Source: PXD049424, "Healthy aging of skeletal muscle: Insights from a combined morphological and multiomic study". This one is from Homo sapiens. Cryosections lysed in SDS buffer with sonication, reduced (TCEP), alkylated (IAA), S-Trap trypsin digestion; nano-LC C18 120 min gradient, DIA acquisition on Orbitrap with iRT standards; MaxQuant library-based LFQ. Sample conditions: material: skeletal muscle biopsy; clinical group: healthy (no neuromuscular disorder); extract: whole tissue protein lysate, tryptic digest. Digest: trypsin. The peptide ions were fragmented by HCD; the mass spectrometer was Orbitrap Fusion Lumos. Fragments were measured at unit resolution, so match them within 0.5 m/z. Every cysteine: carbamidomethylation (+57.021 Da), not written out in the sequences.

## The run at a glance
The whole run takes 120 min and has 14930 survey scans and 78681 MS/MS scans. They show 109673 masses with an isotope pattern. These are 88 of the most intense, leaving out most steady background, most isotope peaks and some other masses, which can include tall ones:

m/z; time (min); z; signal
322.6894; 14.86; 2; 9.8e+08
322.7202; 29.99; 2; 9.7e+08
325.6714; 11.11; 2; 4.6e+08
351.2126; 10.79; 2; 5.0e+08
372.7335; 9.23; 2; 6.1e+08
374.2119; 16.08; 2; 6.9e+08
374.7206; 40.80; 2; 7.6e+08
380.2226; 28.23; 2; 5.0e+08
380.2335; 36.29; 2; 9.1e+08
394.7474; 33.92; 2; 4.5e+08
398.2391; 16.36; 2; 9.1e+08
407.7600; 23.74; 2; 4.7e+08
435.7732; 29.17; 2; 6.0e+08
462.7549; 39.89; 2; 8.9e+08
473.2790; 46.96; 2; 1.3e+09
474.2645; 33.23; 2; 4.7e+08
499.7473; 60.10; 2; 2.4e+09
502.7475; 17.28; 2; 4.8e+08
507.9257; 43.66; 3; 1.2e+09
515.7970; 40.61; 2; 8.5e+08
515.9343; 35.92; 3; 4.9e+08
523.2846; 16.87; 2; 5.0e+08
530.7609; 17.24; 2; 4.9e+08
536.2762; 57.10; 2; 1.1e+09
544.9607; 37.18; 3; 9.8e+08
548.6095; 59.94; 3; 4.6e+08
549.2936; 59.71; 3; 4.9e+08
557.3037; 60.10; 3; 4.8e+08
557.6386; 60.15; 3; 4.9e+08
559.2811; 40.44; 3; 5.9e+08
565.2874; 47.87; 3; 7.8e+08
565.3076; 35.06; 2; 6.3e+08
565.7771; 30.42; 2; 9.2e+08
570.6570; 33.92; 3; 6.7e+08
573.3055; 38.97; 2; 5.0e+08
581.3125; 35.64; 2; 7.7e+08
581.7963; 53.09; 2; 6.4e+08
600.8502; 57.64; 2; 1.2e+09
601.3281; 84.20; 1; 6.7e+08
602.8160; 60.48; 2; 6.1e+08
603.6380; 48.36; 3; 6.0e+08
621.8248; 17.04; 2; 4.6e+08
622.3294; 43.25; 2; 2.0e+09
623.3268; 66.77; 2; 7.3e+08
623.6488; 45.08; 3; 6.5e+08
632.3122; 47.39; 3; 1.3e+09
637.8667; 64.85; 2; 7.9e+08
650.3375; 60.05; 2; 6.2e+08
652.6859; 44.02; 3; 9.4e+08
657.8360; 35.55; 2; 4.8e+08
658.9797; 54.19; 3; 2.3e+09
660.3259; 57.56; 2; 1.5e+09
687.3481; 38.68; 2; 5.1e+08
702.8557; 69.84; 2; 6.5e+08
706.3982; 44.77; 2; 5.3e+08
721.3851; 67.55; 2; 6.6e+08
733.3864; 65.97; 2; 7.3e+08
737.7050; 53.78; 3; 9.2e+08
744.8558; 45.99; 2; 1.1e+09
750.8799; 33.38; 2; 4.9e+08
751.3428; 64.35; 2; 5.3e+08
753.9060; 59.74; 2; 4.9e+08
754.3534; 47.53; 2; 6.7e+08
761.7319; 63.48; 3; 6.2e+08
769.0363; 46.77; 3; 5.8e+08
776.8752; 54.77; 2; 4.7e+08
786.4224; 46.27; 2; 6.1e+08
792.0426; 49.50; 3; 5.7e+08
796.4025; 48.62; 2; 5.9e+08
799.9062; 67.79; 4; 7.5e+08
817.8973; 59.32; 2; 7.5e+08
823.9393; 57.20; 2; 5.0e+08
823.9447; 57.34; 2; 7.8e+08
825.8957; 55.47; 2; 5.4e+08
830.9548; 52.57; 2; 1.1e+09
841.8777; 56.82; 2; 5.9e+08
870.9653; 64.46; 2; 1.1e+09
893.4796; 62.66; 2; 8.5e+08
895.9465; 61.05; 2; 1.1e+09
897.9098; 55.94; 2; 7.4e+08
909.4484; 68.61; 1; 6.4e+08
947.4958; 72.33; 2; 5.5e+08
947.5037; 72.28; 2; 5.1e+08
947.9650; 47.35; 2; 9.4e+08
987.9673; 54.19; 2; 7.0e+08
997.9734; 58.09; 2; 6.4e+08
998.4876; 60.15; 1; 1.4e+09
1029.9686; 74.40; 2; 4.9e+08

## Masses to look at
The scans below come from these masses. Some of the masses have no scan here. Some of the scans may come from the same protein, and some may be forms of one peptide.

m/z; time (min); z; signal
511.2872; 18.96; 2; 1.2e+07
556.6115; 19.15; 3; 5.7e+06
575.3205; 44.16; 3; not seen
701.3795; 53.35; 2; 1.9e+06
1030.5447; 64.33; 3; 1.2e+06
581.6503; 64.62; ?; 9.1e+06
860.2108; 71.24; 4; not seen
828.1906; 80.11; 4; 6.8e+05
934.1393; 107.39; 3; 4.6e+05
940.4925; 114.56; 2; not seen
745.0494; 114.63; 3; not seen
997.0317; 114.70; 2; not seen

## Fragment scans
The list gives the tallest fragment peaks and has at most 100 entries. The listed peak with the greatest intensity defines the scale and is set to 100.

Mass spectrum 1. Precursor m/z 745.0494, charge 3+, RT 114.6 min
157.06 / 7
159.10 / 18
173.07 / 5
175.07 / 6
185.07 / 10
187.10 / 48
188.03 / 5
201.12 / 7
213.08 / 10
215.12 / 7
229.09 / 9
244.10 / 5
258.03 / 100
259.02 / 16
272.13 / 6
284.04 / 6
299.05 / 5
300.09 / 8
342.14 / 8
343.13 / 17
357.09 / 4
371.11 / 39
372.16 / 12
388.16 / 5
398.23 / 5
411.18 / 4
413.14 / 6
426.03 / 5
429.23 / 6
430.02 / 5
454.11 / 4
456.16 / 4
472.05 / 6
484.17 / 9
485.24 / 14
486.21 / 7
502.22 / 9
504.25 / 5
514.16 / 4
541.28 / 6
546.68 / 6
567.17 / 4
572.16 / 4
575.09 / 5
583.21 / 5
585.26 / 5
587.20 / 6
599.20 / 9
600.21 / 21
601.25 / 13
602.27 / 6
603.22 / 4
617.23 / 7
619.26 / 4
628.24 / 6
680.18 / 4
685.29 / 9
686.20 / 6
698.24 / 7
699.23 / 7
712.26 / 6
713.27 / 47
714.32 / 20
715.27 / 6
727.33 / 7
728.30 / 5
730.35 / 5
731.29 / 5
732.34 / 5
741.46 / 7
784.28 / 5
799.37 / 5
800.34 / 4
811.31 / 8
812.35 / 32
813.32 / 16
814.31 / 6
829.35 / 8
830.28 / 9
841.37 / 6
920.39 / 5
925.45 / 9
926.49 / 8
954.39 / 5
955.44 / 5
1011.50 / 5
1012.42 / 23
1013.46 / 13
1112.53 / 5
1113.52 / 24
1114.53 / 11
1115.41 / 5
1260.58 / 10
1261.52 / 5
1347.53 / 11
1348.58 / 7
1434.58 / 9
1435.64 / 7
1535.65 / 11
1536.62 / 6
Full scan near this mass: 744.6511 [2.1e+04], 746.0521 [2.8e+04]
First choice: no peptide assigned

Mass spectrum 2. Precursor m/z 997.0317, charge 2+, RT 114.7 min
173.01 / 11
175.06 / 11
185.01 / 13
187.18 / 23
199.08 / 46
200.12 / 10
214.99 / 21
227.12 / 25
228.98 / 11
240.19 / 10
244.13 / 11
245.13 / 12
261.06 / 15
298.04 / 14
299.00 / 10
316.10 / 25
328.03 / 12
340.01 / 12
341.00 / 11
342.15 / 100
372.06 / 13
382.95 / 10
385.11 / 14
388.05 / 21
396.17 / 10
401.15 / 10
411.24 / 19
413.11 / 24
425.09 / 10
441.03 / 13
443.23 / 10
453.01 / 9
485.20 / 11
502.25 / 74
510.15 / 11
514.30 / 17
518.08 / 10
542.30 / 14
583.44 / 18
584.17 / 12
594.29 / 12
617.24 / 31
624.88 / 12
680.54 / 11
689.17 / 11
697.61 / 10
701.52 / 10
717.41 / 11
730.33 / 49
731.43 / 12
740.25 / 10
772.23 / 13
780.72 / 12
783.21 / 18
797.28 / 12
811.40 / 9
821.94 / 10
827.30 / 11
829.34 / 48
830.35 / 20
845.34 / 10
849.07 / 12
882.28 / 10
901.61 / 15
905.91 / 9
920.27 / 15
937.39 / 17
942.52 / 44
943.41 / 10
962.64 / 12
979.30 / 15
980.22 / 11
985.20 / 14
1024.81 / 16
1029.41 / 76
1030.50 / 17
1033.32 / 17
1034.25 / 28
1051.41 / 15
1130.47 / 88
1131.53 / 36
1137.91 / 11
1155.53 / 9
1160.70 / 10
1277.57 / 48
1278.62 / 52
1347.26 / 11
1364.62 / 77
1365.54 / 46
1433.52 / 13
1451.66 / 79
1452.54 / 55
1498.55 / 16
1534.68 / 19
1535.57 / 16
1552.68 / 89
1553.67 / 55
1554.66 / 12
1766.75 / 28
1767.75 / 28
First choice: IIDVTSSFTSLVLDNVNR (99%)
From: Titin (TTN, Q8WZ42)
Assigned peaks: 175.06 y1 | 199.08 a2 | 227.12 b2 | 342.15 b3 | 388.05 y3 | 413.11 a4 | 441.03 b4 | 485.20 y4-NH3 | 502.25 y4 | 514.30 a5 | 542.30 b5 | 617.24 y5 | 730.33 y6 | 731.43 y6 13C | 811.40 y7-H2O | 829.34 y7 | 830.35 y7 13C | 845.34 b8-H2O | 942.52 y8 | 943.41 y8 13C | 1029.41 y9 | 1030.50 y9 13C | 1051.41 b10 | 1130.47 y10 | 1131.53 y10 13C | 1277.57 y11 | 1364.62 y12 | 1365.54 y12 13C | 1451.66 y13 | 1452.54 y13 13C | 1534.68 y14-H2O | 1535.57 y14-H2O 13C | 1552.68 y14 | 1553.67 y14 13C | 1766.75 y16 | 1767.75 y16 13C

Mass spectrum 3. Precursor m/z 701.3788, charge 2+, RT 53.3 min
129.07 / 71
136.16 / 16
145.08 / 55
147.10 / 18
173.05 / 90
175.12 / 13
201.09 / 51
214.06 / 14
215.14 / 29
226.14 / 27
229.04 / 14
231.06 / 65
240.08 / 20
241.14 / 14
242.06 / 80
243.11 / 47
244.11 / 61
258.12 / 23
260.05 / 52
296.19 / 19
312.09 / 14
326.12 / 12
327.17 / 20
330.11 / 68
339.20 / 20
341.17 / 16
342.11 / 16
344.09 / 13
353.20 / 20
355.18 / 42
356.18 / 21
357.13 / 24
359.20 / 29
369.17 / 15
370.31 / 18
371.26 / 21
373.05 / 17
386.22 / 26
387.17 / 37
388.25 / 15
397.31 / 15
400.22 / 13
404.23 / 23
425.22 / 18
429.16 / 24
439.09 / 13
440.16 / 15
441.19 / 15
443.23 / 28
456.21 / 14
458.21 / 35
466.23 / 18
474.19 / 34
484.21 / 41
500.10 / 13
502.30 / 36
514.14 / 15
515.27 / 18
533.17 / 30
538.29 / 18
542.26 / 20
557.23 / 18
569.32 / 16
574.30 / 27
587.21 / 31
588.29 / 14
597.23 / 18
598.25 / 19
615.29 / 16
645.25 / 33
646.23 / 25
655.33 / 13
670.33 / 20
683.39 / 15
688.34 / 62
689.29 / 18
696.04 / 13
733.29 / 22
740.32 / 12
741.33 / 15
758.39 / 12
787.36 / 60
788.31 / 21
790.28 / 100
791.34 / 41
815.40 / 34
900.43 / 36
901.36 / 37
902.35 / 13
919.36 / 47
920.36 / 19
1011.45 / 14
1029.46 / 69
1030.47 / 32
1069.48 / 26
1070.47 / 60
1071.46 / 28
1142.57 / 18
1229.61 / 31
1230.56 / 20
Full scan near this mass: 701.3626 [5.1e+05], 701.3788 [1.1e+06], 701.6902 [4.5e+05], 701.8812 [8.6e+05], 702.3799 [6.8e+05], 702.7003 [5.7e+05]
First choice: TASIEIVTLDKPD (99%)
From: Titin (TTN, Q8WZ42)
Assigned peaks: 145.08 a2 | 173.05 b2 | 231.06 y2 | 242.06 b3-H2O | 260.05 b3 | 341.17 y3-H2O | 355.18 b4-H2O | 359.20 y3 | 373.05 b4 | 474.19 y4 | 484.21 b5-H2O | 502.30 b5 | 515.27 y9(2+) | 587.21 y5 | 588.29 y5 13C | 597.23 b6-H2O | 615.29 b6 | 670.33 y6-H2O | 688.34 y6 | 689.29 y6 13C | 787.36 y7 | 788.31 y7 13C | 815.40 b8 | 900.43 y8 | 1011.45 y9-H2O | 1029.46 y9 | 1030.47 y9 13C | 1142.57 y10 | 1229.61 y11 | 1230.56 y11 13C

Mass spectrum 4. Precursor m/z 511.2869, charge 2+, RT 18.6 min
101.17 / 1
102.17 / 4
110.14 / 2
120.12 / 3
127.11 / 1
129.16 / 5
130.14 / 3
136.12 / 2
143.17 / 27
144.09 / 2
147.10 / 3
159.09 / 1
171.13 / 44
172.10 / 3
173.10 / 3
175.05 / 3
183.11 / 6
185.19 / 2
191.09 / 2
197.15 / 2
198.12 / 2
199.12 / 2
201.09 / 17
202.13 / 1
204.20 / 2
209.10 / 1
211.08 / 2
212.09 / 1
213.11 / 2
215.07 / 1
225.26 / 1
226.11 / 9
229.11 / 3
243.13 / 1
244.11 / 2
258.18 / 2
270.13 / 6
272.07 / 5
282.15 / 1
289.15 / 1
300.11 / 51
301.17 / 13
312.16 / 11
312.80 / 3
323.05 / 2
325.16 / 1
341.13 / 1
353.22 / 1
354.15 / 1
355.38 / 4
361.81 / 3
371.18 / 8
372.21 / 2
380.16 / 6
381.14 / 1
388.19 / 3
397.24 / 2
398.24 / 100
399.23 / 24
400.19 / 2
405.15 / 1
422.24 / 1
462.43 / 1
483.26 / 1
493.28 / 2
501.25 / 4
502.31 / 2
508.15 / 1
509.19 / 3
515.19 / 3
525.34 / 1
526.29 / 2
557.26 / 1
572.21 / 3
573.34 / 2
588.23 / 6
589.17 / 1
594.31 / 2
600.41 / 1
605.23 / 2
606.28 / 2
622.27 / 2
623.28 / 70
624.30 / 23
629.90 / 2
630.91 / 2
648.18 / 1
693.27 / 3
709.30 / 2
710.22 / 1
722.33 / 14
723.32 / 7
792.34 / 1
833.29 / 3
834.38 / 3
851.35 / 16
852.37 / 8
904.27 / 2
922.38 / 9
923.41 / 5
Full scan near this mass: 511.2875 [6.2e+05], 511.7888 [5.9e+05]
First choice: VAEVPQPPGK (99%)
From: Titin (TTN, Q8WZ42)
Assigned peaks: 129.16 y1-H2O | 143.17 a2 | 147.10 y1 | 171.13 b2 | 272.07 a3 | 300.11 b3 | 301.17 y3 | 312.16 y6(2+) | 361.81 y7(2+) | 371.18 a4 | 380.16 y4-H2O | 398.24 y4 | 399.23 b4 | 400.19 b4 13C | 509.19 y5-NH3 | 526.29 y5 | 623.28 y6 | 722.33 y7 | 723.32 y7 13C | 851.35 y8 | 852.37 y8 13C | 922.38 y9 | 923.41 y9 13C

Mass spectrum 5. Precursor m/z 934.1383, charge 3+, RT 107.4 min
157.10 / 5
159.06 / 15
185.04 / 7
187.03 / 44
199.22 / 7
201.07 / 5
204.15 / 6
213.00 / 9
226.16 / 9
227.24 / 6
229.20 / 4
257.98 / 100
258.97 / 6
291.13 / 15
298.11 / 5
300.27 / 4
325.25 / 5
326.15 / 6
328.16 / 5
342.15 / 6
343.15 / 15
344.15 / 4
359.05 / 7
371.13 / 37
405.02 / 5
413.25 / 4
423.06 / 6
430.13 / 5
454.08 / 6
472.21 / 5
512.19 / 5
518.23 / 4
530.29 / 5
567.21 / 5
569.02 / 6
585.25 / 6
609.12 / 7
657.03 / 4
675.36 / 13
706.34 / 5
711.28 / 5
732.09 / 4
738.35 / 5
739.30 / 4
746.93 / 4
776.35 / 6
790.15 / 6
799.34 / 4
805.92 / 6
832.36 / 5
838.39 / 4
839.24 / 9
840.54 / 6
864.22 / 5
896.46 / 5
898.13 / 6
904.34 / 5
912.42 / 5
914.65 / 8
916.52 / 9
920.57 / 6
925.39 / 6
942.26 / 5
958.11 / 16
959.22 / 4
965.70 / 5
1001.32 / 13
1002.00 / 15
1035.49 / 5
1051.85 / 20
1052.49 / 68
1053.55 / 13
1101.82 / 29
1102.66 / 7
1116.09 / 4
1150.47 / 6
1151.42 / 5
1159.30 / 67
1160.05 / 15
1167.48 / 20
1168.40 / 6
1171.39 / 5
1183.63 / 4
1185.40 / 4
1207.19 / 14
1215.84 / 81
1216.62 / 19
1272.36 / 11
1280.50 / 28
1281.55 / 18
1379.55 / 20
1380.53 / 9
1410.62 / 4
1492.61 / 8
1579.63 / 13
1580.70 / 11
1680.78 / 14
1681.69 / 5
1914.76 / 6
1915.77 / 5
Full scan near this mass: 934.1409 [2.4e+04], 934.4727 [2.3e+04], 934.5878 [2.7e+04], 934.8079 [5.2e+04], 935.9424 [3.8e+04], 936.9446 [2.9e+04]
First choice: DAAIIDVTSSFTSLVLDNVNRYDSGK (99%)
From: Titin (TTN, Q8WZ42)
Assigned peaks: 159.06 a2 | 187.03 b2 | 204.15 y2 | 257.98 b3 | 291.13 y3 | 343.15 a4 | 371.13 b4 | 711.28 b14(2+) | 746.93 y13(2+) | 799.34 b8 | 839.24 y7 | 914.65 y16(2+) | 958.11 y17(2+) | 1002.00 y18(2+) | 1035.49 y9-NH3 | 1051.85 y19(2+) | 1052.49 y9 | 1053.55 y9 13C | 1101.82 y20(2+) | 1159.30 y21(2+) | 1167.48 y10 | 1168.40 y10 13C | 1215.84 y22(2+) | 1272.36 y23(2+) | 1280.50 y11 | 1281.55 y11 13C | 1379.55 y12 | 1380.53 y12 13C | 1579.63 y14 | 1580.70 y14 13C | 1680.78 y15 | 1681.69 y15 13C | 1914.76 y17 | 1915.77 y17 13C

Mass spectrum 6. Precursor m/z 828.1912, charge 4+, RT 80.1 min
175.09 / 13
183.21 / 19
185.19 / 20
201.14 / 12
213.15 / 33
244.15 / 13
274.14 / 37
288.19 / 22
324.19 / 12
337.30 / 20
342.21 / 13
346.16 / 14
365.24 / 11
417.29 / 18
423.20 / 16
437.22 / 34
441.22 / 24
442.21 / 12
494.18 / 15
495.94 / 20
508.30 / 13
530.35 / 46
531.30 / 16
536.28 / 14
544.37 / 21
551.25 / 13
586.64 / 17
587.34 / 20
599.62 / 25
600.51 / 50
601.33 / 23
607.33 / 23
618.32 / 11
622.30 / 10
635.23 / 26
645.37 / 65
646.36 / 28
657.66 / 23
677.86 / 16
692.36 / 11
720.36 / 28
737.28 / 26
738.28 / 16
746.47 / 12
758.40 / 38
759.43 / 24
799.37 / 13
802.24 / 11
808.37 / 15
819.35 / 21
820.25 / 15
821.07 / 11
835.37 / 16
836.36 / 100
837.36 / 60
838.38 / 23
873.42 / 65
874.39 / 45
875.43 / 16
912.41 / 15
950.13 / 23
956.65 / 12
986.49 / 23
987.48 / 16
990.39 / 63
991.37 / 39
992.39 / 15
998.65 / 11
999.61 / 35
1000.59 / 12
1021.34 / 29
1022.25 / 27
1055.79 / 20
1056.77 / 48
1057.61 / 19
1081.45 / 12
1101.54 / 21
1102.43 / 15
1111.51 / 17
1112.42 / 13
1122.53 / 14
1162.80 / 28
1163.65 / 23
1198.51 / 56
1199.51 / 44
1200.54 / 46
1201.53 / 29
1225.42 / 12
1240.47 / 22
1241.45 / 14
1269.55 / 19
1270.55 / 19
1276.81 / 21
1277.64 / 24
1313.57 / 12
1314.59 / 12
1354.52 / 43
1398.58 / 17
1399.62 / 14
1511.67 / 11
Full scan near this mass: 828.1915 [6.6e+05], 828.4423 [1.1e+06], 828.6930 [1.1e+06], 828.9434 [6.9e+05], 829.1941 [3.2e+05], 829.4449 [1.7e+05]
First choice: AGVGEHADVPGPIIVEEKLEAPDIDLDLELR (90%)
From: Titin (TTN, Q8WZ42)
Assigned peaks: 175.09 y1 | 288.19 y2 | 417.29 y3 | 437.22 y7(2+) | 495.94 b11(2+) | 530.35 y4 | 531.30 y4 13C | 544.37 b12(2+) | 551.25 b6 | 622.30 b7 | 645.37 y5 | 646.36 y5 13C | 737.28 b8 | 738.28 b8 13C | 758.40 y6 | 759.43 y6 13C | 808.37 a9 | 836.36 b9 | 837.36 b9 13C | 873.42 y7 | 874.39 y7 13C | 956.65 b19(2+) | 986.49 y8 | 987.48 y8 13C | 990.39 b11 | 991.37 b11 13C | 1021.34 b20(2+) | 1056.77 b21(2+) | 1101.54 y9 | 1102.43 y9 13C | 1162.80 b23(2+) | 1198.51 y10 | 1199.51 y10 13C | 1200.54 b13 | 1201.53 b13 13C | 1269.55 y11 | 1270.55 y11 13C | 1276.81 b25(2+) | 1313.57 b14 | 1398.58 y12 | 1399.62 y12 13C | 1511.67 y13 or b29(2+)

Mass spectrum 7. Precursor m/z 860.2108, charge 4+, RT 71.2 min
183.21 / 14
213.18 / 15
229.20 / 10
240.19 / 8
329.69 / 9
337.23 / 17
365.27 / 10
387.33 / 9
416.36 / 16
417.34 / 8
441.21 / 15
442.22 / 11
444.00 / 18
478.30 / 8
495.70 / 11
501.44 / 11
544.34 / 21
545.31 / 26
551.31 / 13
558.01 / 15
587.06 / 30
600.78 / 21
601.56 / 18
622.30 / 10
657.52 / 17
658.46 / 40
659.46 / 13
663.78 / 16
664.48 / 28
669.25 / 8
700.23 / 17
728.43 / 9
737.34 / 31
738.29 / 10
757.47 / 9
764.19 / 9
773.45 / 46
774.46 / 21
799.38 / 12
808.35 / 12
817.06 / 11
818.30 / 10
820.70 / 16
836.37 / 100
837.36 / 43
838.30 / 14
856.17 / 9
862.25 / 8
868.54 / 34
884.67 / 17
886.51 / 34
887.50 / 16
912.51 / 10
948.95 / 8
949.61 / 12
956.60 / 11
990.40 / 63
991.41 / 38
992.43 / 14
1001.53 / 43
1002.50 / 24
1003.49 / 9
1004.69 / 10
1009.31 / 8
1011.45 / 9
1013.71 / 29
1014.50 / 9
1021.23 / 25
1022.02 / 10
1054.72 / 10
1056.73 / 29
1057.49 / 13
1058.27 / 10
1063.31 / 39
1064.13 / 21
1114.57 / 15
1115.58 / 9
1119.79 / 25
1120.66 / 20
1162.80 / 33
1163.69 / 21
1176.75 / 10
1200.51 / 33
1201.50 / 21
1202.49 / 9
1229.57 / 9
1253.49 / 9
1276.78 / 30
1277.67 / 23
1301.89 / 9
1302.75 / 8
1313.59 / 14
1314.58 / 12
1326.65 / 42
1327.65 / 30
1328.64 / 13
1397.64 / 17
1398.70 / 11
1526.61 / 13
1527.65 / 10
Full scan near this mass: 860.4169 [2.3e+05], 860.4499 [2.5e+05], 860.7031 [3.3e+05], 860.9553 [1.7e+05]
Against scan 6, the neutral mass is about 128.08 Da heavier. The peaks in common include scan 6's b12(2+), b13, b14, b19(2+), b20(2+), b21(2+), b23(2+) and b25(2+). Moved by the same mass: scan 6's y2 to 416.36 (y3 here), y3 to 545.31 (y4 here), y4 to 658.46 (y5 here), y5 to 773.45 (y6 here), y6 to 886.51 (y7 here).
First choice: AGVGEHADVPGPIIVEEKLEAPDIDLDLELRK (99%)
From: Titin (TTN, Q8WZ42)
Assigned peaks: 329.69 y5(2+) | 387.33 y6(2+) | 416.36 y3 | 495.70 b11(2+) | 501.44 y8(2+) | 544.34 b12(2+) | 545.31 y4 | 551.31 b6 | 558.01 y9(2+) | 600.78 b13(2+) | 622.30 b7 | 657.52 b14(2+) | 658.46 y5 | 659.46 y5 13C | 737.34 b8 | 738.29 b8 13C | 773.45 y6 | 774.46 y6 13C | 808.35 a9 | 836.37 b9 | 837.36 b9 13C | 868.54 y7-H2O or y23(3+) | 884.67 y15(2+) | 886.51 y7 | 887.50 y7 13C | 948.95 y16(2+) | 956.60 b19(2+) | 990.40 b11 | 991.41 b11 13C | 1001.53 y8 | 1002.50 y8 13C | 1013.71 y17(2+) | 1021.23 b20(2+) | 1056.73 b21(2+) | 1063.31 y18(2+) | 1114.57 y9 | 1115.58 y9 13C | 1119.79 y19(2+) | 1162.80 b23(2+) | 1200.51 b13 | 1201.50 b13 13C | 1229.57 y10 | 1253.49 y22(2+) | 1276.78 b25(2+) | 1301.89 y23(2+) | 1313.59 b14 | 1314.58 b14 13C | 1326.65 y11 | 1327.65 y11 13C | 1397.64 y12 | 1398.70 y12 13C

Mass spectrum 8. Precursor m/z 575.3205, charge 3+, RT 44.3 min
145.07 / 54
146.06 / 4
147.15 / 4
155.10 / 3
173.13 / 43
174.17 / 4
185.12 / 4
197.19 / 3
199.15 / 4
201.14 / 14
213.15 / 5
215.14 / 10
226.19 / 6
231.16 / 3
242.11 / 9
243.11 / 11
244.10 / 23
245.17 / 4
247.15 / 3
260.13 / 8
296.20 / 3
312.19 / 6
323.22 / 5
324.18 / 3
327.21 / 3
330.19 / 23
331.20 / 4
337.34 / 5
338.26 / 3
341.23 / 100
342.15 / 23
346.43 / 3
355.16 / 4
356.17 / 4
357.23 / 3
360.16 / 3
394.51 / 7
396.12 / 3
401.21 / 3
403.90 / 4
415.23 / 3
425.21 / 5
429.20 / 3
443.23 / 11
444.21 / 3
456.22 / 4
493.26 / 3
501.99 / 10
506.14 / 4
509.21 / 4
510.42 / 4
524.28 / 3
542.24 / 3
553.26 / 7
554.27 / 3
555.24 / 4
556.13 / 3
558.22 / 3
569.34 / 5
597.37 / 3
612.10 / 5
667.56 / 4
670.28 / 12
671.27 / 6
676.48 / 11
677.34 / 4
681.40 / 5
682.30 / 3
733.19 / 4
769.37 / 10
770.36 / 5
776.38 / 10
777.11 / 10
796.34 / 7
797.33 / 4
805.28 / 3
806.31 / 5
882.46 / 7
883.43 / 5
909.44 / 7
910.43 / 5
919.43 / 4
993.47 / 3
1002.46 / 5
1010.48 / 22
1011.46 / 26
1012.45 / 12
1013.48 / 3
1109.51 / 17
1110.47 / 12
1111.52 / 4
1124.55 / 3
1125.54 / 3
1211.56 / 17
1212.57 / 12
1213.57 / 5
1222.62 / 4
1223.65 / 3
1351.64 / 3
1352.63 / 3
Relative to scan 3, the neutral mass is about 322.20 Da heavier. Shared peaks include scan 3's b2, b3 and b5. Moved by the same mass: scan 3's y2 to 553.26 (y5 here), y3 to 681.40 (y6 here), y4 to 796.34 (y7 here), y5 to 909.44 (y8 here), y6 to 1010.48 (y9 here).
First choice: TASIEIVTLDKPDPPK (99%)
From: Titin (TTN, Q8WZ42)
Assigned peaks: 145.07 a2 | 173.13 b2 | 242.11 b3-H2O | 244.10 y2 | 260.13 b3 | 341.23 y3 | 355.16 b4-H2O | 456.22 y4 | 501.99 b5 | 553.26 y5 | 554.27 y5 13C | 555.24 y10(2+) | 676.48 y12(2+) | 681.40 y6 | 682.30 y6 13C | 776.38 y14(2+) | 796.34 y7 | 797.33 y7 13C | 909.44 y8 | 1010.48 y9 | 1109.51 y10 | 1110.47 y10 13C | 1222.62 y11 | 1223.65 y11 13C | 1351.64 y12 | 1352.63 y12 13C

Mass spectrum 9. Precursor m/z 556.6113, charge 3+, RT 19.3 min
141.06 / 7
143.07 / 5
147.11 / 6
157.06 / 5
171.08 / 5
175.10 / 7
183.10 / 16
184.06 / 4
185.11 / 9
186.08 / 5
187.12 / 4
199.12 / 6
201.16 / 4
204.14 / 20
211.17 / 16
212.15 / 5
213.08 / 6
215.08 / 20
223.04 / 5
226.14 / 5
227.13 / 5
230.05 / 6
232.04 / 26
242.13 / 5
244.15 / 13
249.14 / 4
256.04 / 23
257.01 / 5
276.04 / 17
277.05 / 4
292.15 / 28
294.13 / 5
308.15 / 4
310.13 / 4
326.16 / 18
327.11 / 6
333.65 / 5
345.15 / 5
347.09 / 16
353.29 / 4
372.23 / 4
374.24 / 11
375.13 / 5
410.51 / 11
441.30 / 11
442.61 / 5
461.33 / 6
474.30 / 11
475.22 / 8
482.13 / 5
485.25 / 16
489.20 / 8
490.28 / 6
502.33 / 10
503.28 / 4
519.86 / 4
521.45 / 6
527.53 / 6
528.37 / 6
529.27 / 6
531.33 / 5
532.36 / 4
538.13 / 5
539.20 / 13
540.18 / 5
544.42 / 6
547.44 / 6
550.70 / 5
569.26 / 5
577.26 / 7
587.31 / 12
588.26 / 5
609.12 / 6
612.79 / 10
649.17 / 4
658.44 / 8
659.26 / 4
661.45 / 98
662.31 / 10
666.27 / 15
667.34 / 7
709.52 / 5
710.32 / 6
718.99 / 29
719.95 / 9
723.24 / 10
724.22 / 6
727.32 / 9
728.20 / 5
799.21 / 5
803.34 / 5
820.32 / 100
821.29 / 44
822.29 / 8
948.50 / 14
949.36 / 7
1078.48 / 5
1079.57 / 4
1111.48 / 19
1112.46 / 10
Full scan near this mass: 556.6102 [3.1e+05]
First choice: ACDPIYKPGPPNNPK (99%)
From: Titin (TTN, Q8WZ42)
Assigned peaks: 147.11 y1 | 204.14 a2 | 226.14 y2-H2O | 227.13 y2-NH3 | 232.04 b2 | 244.15 y2 | 347.09 b3 | 410.51 y8(2+) | 441.30 y12(3+) | 539.20 b5-H2O | 540.18 b5-H2O 13C | 569.26 y5 | 612.79 y11(2+) | 661.45 y12(2+) | 666.27 y6 | 667.34 y6 13C | 718.99 y13(2+) | 723.24 y7 | 820.32 y8 | 821.29 y8 13C | 948.50 y9 | 949.36 y9 13C | 1111.48 y10 | 1112.46 y10 13C

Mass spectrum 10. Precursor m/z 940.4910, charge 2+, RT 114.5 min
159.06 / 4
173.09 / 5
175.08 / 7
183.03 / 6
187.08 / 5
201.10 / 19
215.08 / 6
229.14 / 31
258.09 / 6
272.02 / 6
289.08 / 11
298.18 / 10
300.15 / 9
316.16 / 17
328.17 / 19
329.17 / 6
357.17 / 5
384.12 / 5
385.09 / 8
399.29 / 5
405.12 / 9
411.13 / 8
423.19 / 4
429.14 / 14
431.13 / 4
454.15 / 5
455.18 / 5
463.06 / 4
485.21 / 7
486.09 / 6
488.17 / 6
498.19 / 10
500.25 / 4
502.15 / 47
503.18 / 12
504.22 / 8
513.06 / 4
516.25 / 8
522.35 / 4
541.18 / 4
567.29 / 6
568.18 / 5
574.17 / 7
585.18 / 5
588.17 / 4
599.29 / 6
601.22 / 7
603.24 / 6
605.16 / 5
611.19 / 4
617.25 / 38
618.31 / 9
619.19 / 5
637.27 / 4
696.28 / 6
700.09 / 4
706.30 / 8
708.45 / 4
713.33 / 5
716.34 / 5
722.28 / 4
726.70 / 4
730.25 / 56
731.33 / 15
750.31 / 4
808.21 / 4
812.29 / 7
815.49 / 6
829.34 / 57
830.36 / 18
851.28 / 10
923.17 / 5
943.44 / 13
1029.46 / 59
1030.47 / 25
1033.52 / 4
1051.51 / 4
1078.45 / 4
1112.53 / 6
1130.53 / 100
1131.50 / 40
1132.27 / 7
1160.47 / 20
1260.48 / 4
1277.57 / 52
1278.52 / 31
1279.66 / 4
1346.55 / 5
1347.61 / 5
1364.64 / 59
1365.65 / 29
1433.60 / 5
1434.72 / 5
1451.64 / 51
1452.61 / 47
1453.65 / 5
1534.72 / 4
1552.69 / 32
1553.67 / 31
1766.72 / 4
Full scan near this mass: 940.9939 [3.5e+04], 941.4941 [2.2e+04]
Compared with scan 2, this peptide measures about 113.08 Da lighter. Recurring here: scan 2's y7, y9, y10, y11, y12, y13, y14 and y16. Moved by the same mass: that scan's b3 to 229.14 (b2 here), b4 to 328.17 (b3 here), b5 to 429.14 (b4 here).
First choice: IDVTSSFTSLVLDNVNR (99%)
From: Titin (TTN, Q8WZ42)
Assigned peaks: 175.08 y1 | 201.10 a2 | 229.14 b2 | 272.02 y2-NH3 | 289.08 y2 | 300.15 a3 | 328.17 b3 | 411.13 b4-H2O | 429.14 b4 | 485.21 y4-NH3 | 488.17 a5 | 498.19 b5-H2O | 502.15 y4 | 503.18 y4 13C | 516.25 b5 | 585.18 b6-H2O | 599.29 y5-H2O | 603.24 b6 | 617.25 y5 | 618.31 y5 13C | 713.33 y6-NH3 | 722.28 a7 | 730.25 y6 | 731.33 y6 13C | 750.31 b7 | 812.29 y7-NH3 | 829.34 y7 | 830.36 y7 13C | 851.28 b8 | 1029.46 y9 | 1030.47 y9 13C | 1033.52 b10-H2O | 1051.51 b10 | 1112.53 y10-H2O | 1130.53 y10 | 1131.50 y10 13C | 1260.48 y11-NH3 | 1277.57 y11 | 1278.52 y11 13C | 1346.55 y12-H2O | 1347.61 y12-NH3 | 1364.64 y12 | 1365.65 y12 13C | 1433.60 y13-H2O | 1434.72 y13-NH3 | 1451.64 y13 | 1452.61 y13 13C | 1534.72 y14-H2O | 1552.69 y14 | 1553.67 y14 13C | 1766.72 y16

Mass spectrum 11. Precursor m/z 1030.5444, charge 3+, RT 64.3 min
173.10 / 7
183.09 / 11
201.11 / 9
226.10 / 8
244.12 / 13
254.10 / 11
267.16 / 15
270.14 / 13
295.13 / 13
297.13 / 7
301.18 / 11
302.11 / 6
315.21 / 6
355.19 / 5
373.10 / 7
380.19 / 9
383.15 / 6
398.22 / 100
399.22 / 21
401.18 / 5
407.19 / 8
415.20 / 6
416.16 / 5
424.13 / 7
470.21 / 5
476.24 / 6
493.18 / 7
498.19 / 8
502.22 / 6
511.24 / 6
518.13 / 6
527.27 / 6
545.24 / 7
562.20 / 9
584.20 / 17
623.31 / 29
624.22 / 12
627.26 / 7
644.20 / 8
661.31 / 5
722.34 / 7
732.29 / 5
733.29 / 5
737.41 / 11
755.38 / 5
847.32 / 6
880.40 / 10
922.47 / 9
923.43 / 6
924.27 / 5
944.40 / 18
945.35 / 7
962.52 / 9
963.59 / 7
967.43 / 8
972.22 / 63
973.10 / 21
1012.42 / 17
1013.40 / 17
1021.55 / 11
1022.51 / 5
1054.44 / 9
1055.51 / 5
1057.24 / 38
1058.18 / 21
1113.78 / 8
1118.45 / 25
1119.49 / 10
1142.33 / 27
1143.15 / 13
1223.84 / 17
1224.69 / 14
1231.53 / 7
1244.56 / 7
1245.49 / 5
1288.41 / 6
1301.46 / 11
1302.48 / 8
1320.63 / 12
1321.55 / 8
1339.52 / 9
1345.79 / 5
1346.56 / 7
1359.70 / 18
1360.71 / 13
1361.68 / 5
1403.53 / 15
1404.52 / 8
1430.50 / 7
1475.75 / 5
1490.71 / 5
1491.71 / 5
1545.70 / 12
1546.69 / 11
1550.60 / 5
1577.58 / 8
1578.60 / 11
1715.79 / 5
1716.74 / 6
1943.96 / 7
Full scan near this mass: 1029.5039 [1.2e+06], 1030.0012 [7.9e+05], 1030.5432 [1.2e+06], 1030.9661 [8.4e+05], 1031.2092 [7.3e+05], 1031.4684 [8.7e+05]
Relative to scan 4, the neutral mass is about 2068.05 Da heavier. Shared peaks include scan 4's y3, y4, y6, y7 and y9.
First choice: VTAENEYGIGLPAQTADPIKVAEVPQPPGK (98%)
From: Titin (TTN, Q8WZ42)
Assigned peaks: 173.10 a2 | 183.09 b2-H2O | 201.11 b2 | 244.12 a3 | 254.10 b3-H2O | 301.18 y3 | 380.19 y4-H2O | 383.15 b4-H2O | 398.22 y4 | 399.22 y4 13C | 401.18 b4 | 498.19 b5-NH3 | 511.24 y10(2+) | 623.31 y6 | 624.22 y6 13C | 627.26 b6-NH3 | 644.20 b6 | 722.34 y7 | 847.32 b8-NH3 | 922.47 y9 | 972.22 y19(2+) | 1021.55 y10 | 1022.51 y10 13C | 1057.24 y21(2+) | 1113.78 y22(2+) | 1142.33 y23(2+) | 1223.84 y24(2+) | 1244.56 b12 | 1245.49 b12 13C | 1288.41 y25(2+) | 1359.70 y13 | 1360.71 y13 13C | 1545.70 y15 | 1546.69 y15 13C

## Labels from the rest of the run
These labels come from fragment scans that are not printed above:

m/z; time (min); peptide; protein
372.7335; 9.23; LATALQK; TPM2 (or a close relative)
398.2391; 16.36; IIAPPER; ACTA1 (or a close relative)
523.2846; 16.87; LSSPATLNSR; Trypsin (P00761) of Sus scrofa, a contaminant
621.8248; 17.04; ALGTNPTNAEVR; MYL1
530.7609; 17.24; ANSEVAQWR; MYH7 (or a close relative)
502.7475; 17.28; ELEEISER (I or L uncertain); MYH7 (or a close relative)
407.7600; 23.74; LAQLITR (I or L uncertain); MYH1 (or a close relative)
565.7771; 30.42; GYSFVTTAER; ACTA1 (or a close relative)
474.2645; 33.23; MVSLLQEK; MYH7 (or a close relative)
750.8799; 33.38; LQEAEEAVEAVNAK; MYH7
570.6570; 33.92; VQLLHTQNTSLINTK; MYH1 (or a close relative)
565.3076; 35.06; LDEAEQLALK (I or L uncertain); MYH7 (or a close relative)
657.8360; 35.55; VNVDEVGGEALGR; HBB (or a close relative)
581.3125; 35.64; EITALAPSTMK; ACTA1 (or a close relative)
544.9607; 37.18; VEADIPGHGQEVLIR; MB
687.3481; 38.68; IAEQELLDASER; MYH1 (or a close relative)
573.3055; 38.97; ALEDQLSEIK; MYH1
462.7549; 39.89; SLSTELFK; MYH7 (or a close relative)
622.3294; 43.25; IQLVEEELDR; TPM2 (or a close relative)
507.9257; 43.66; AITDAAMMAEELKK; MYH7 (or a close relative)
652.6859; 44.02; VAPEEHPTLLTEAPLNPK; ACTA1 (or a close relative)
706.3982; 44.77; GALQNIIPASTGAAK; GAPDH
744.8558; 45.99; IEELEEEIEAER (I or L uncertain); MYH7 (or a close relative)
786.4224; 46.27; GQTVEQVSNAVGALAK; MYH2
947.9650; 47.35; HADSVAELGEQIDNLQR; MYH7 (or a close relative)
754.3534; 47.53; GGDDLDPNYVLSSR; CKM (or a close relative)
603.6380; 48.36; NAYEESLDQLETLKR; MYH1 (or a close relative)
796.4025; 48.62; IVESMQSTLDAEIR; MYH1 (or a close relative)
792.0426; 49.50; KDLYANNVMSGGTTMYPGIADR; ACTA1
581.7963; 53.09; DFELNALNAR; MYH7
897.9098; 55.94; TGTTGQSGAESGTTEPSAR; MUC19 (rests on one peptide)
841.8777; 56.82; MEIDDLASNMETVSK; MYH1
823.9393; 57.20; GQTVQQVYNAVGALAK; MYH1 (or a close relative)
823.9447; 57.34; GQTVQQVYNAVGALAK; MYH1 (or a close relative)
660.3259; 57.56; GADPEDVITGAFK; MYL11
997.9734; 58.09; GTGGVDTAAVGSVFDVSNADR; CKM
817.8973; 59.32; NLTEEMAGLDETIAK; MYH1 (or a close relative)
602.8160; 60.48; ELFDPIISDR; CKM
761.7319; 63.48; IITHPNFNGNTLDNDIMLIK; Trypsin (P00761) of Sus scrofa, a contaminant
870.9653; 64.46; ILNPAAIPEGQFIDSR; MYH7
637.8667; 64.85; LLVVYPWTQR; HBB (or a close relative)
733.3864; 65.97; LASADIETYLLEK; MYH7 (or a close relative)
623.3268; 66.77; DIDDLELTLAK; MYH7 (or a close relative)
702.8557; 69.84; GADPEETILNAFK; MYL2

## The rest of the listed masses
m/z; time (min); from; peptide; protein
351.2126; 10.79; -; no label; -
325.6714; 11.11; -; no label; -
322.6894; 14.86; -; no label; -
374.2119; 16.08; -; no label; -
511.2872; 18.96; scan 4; VAEVPQPPGK; TTN
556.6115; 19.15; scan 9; ACDPIYKPGPPNNPK; TTN
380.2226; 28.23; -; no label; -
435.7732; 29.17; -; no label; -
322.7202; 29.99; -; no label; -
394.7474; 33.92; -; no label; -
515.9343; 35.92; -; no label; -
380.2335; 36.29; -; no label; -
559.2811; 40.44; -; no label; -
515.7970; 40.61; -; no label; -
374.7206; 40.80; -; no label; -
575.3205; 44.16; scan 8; TASIEIVTLDKPDPPK; TTN
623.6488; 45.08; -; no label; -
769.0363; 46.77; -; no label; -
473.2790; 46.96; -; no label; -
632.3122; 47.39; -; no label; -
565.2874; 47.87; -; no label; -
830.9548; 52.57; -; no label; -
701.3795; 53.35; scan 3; TASIEIVTLDKPD; TTN
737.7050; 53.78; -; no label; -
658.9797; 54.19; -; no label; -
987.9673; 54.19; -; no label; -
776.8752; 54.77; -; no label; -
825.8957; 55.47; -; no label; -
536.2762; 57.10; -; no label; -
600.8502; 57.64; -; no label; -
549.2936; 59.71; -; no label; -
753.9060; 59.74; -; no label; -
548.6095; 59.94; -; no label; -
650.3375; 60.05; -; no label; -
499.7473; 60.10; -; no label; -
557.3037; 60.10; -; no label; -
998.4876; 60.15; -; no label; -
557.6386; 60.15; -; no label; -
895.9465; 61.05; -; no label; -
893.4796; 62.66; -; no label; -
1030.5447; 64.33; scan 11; VTAENEYGIGLPAQTADPIKVAEVPQPPGK; TTN
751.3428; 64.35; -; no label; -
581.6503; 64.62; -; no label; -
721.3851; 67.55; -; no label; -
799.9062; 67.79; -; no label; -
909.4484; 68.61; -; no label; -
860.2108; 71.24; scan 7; AGVGEHADVPGPIIVEEKLEAPDIDLDLELRK; TTN
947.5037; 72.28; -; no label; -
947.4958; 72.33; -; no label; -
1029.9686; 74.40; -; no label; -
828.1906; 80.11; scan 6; AGVGEHADVPGPIIVEEKLEAPDIDLDLELR; TTN
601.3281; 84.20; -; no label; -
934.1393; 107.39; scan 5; DAAIIDVTSSFTSLVLDNVNRYDSGK; TTN
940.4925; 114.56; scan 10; IDVTSSFTSLVLDNVNR; TTN
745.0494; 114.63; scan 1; no label; -
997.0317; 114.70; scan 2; IIDVTSSFTSLVLDNVNR; TTN

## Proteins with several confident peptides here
- Scans 2, 3, 4, 5, 6, 7, 8, 9, 10 and 11: 10 peptides of Titin (TTN, Q8WZ42). These scans cover residues 23758-23772, 23846-23877, 23912-23937, 24034-24063 and 24239-24254 of its 34350 residues.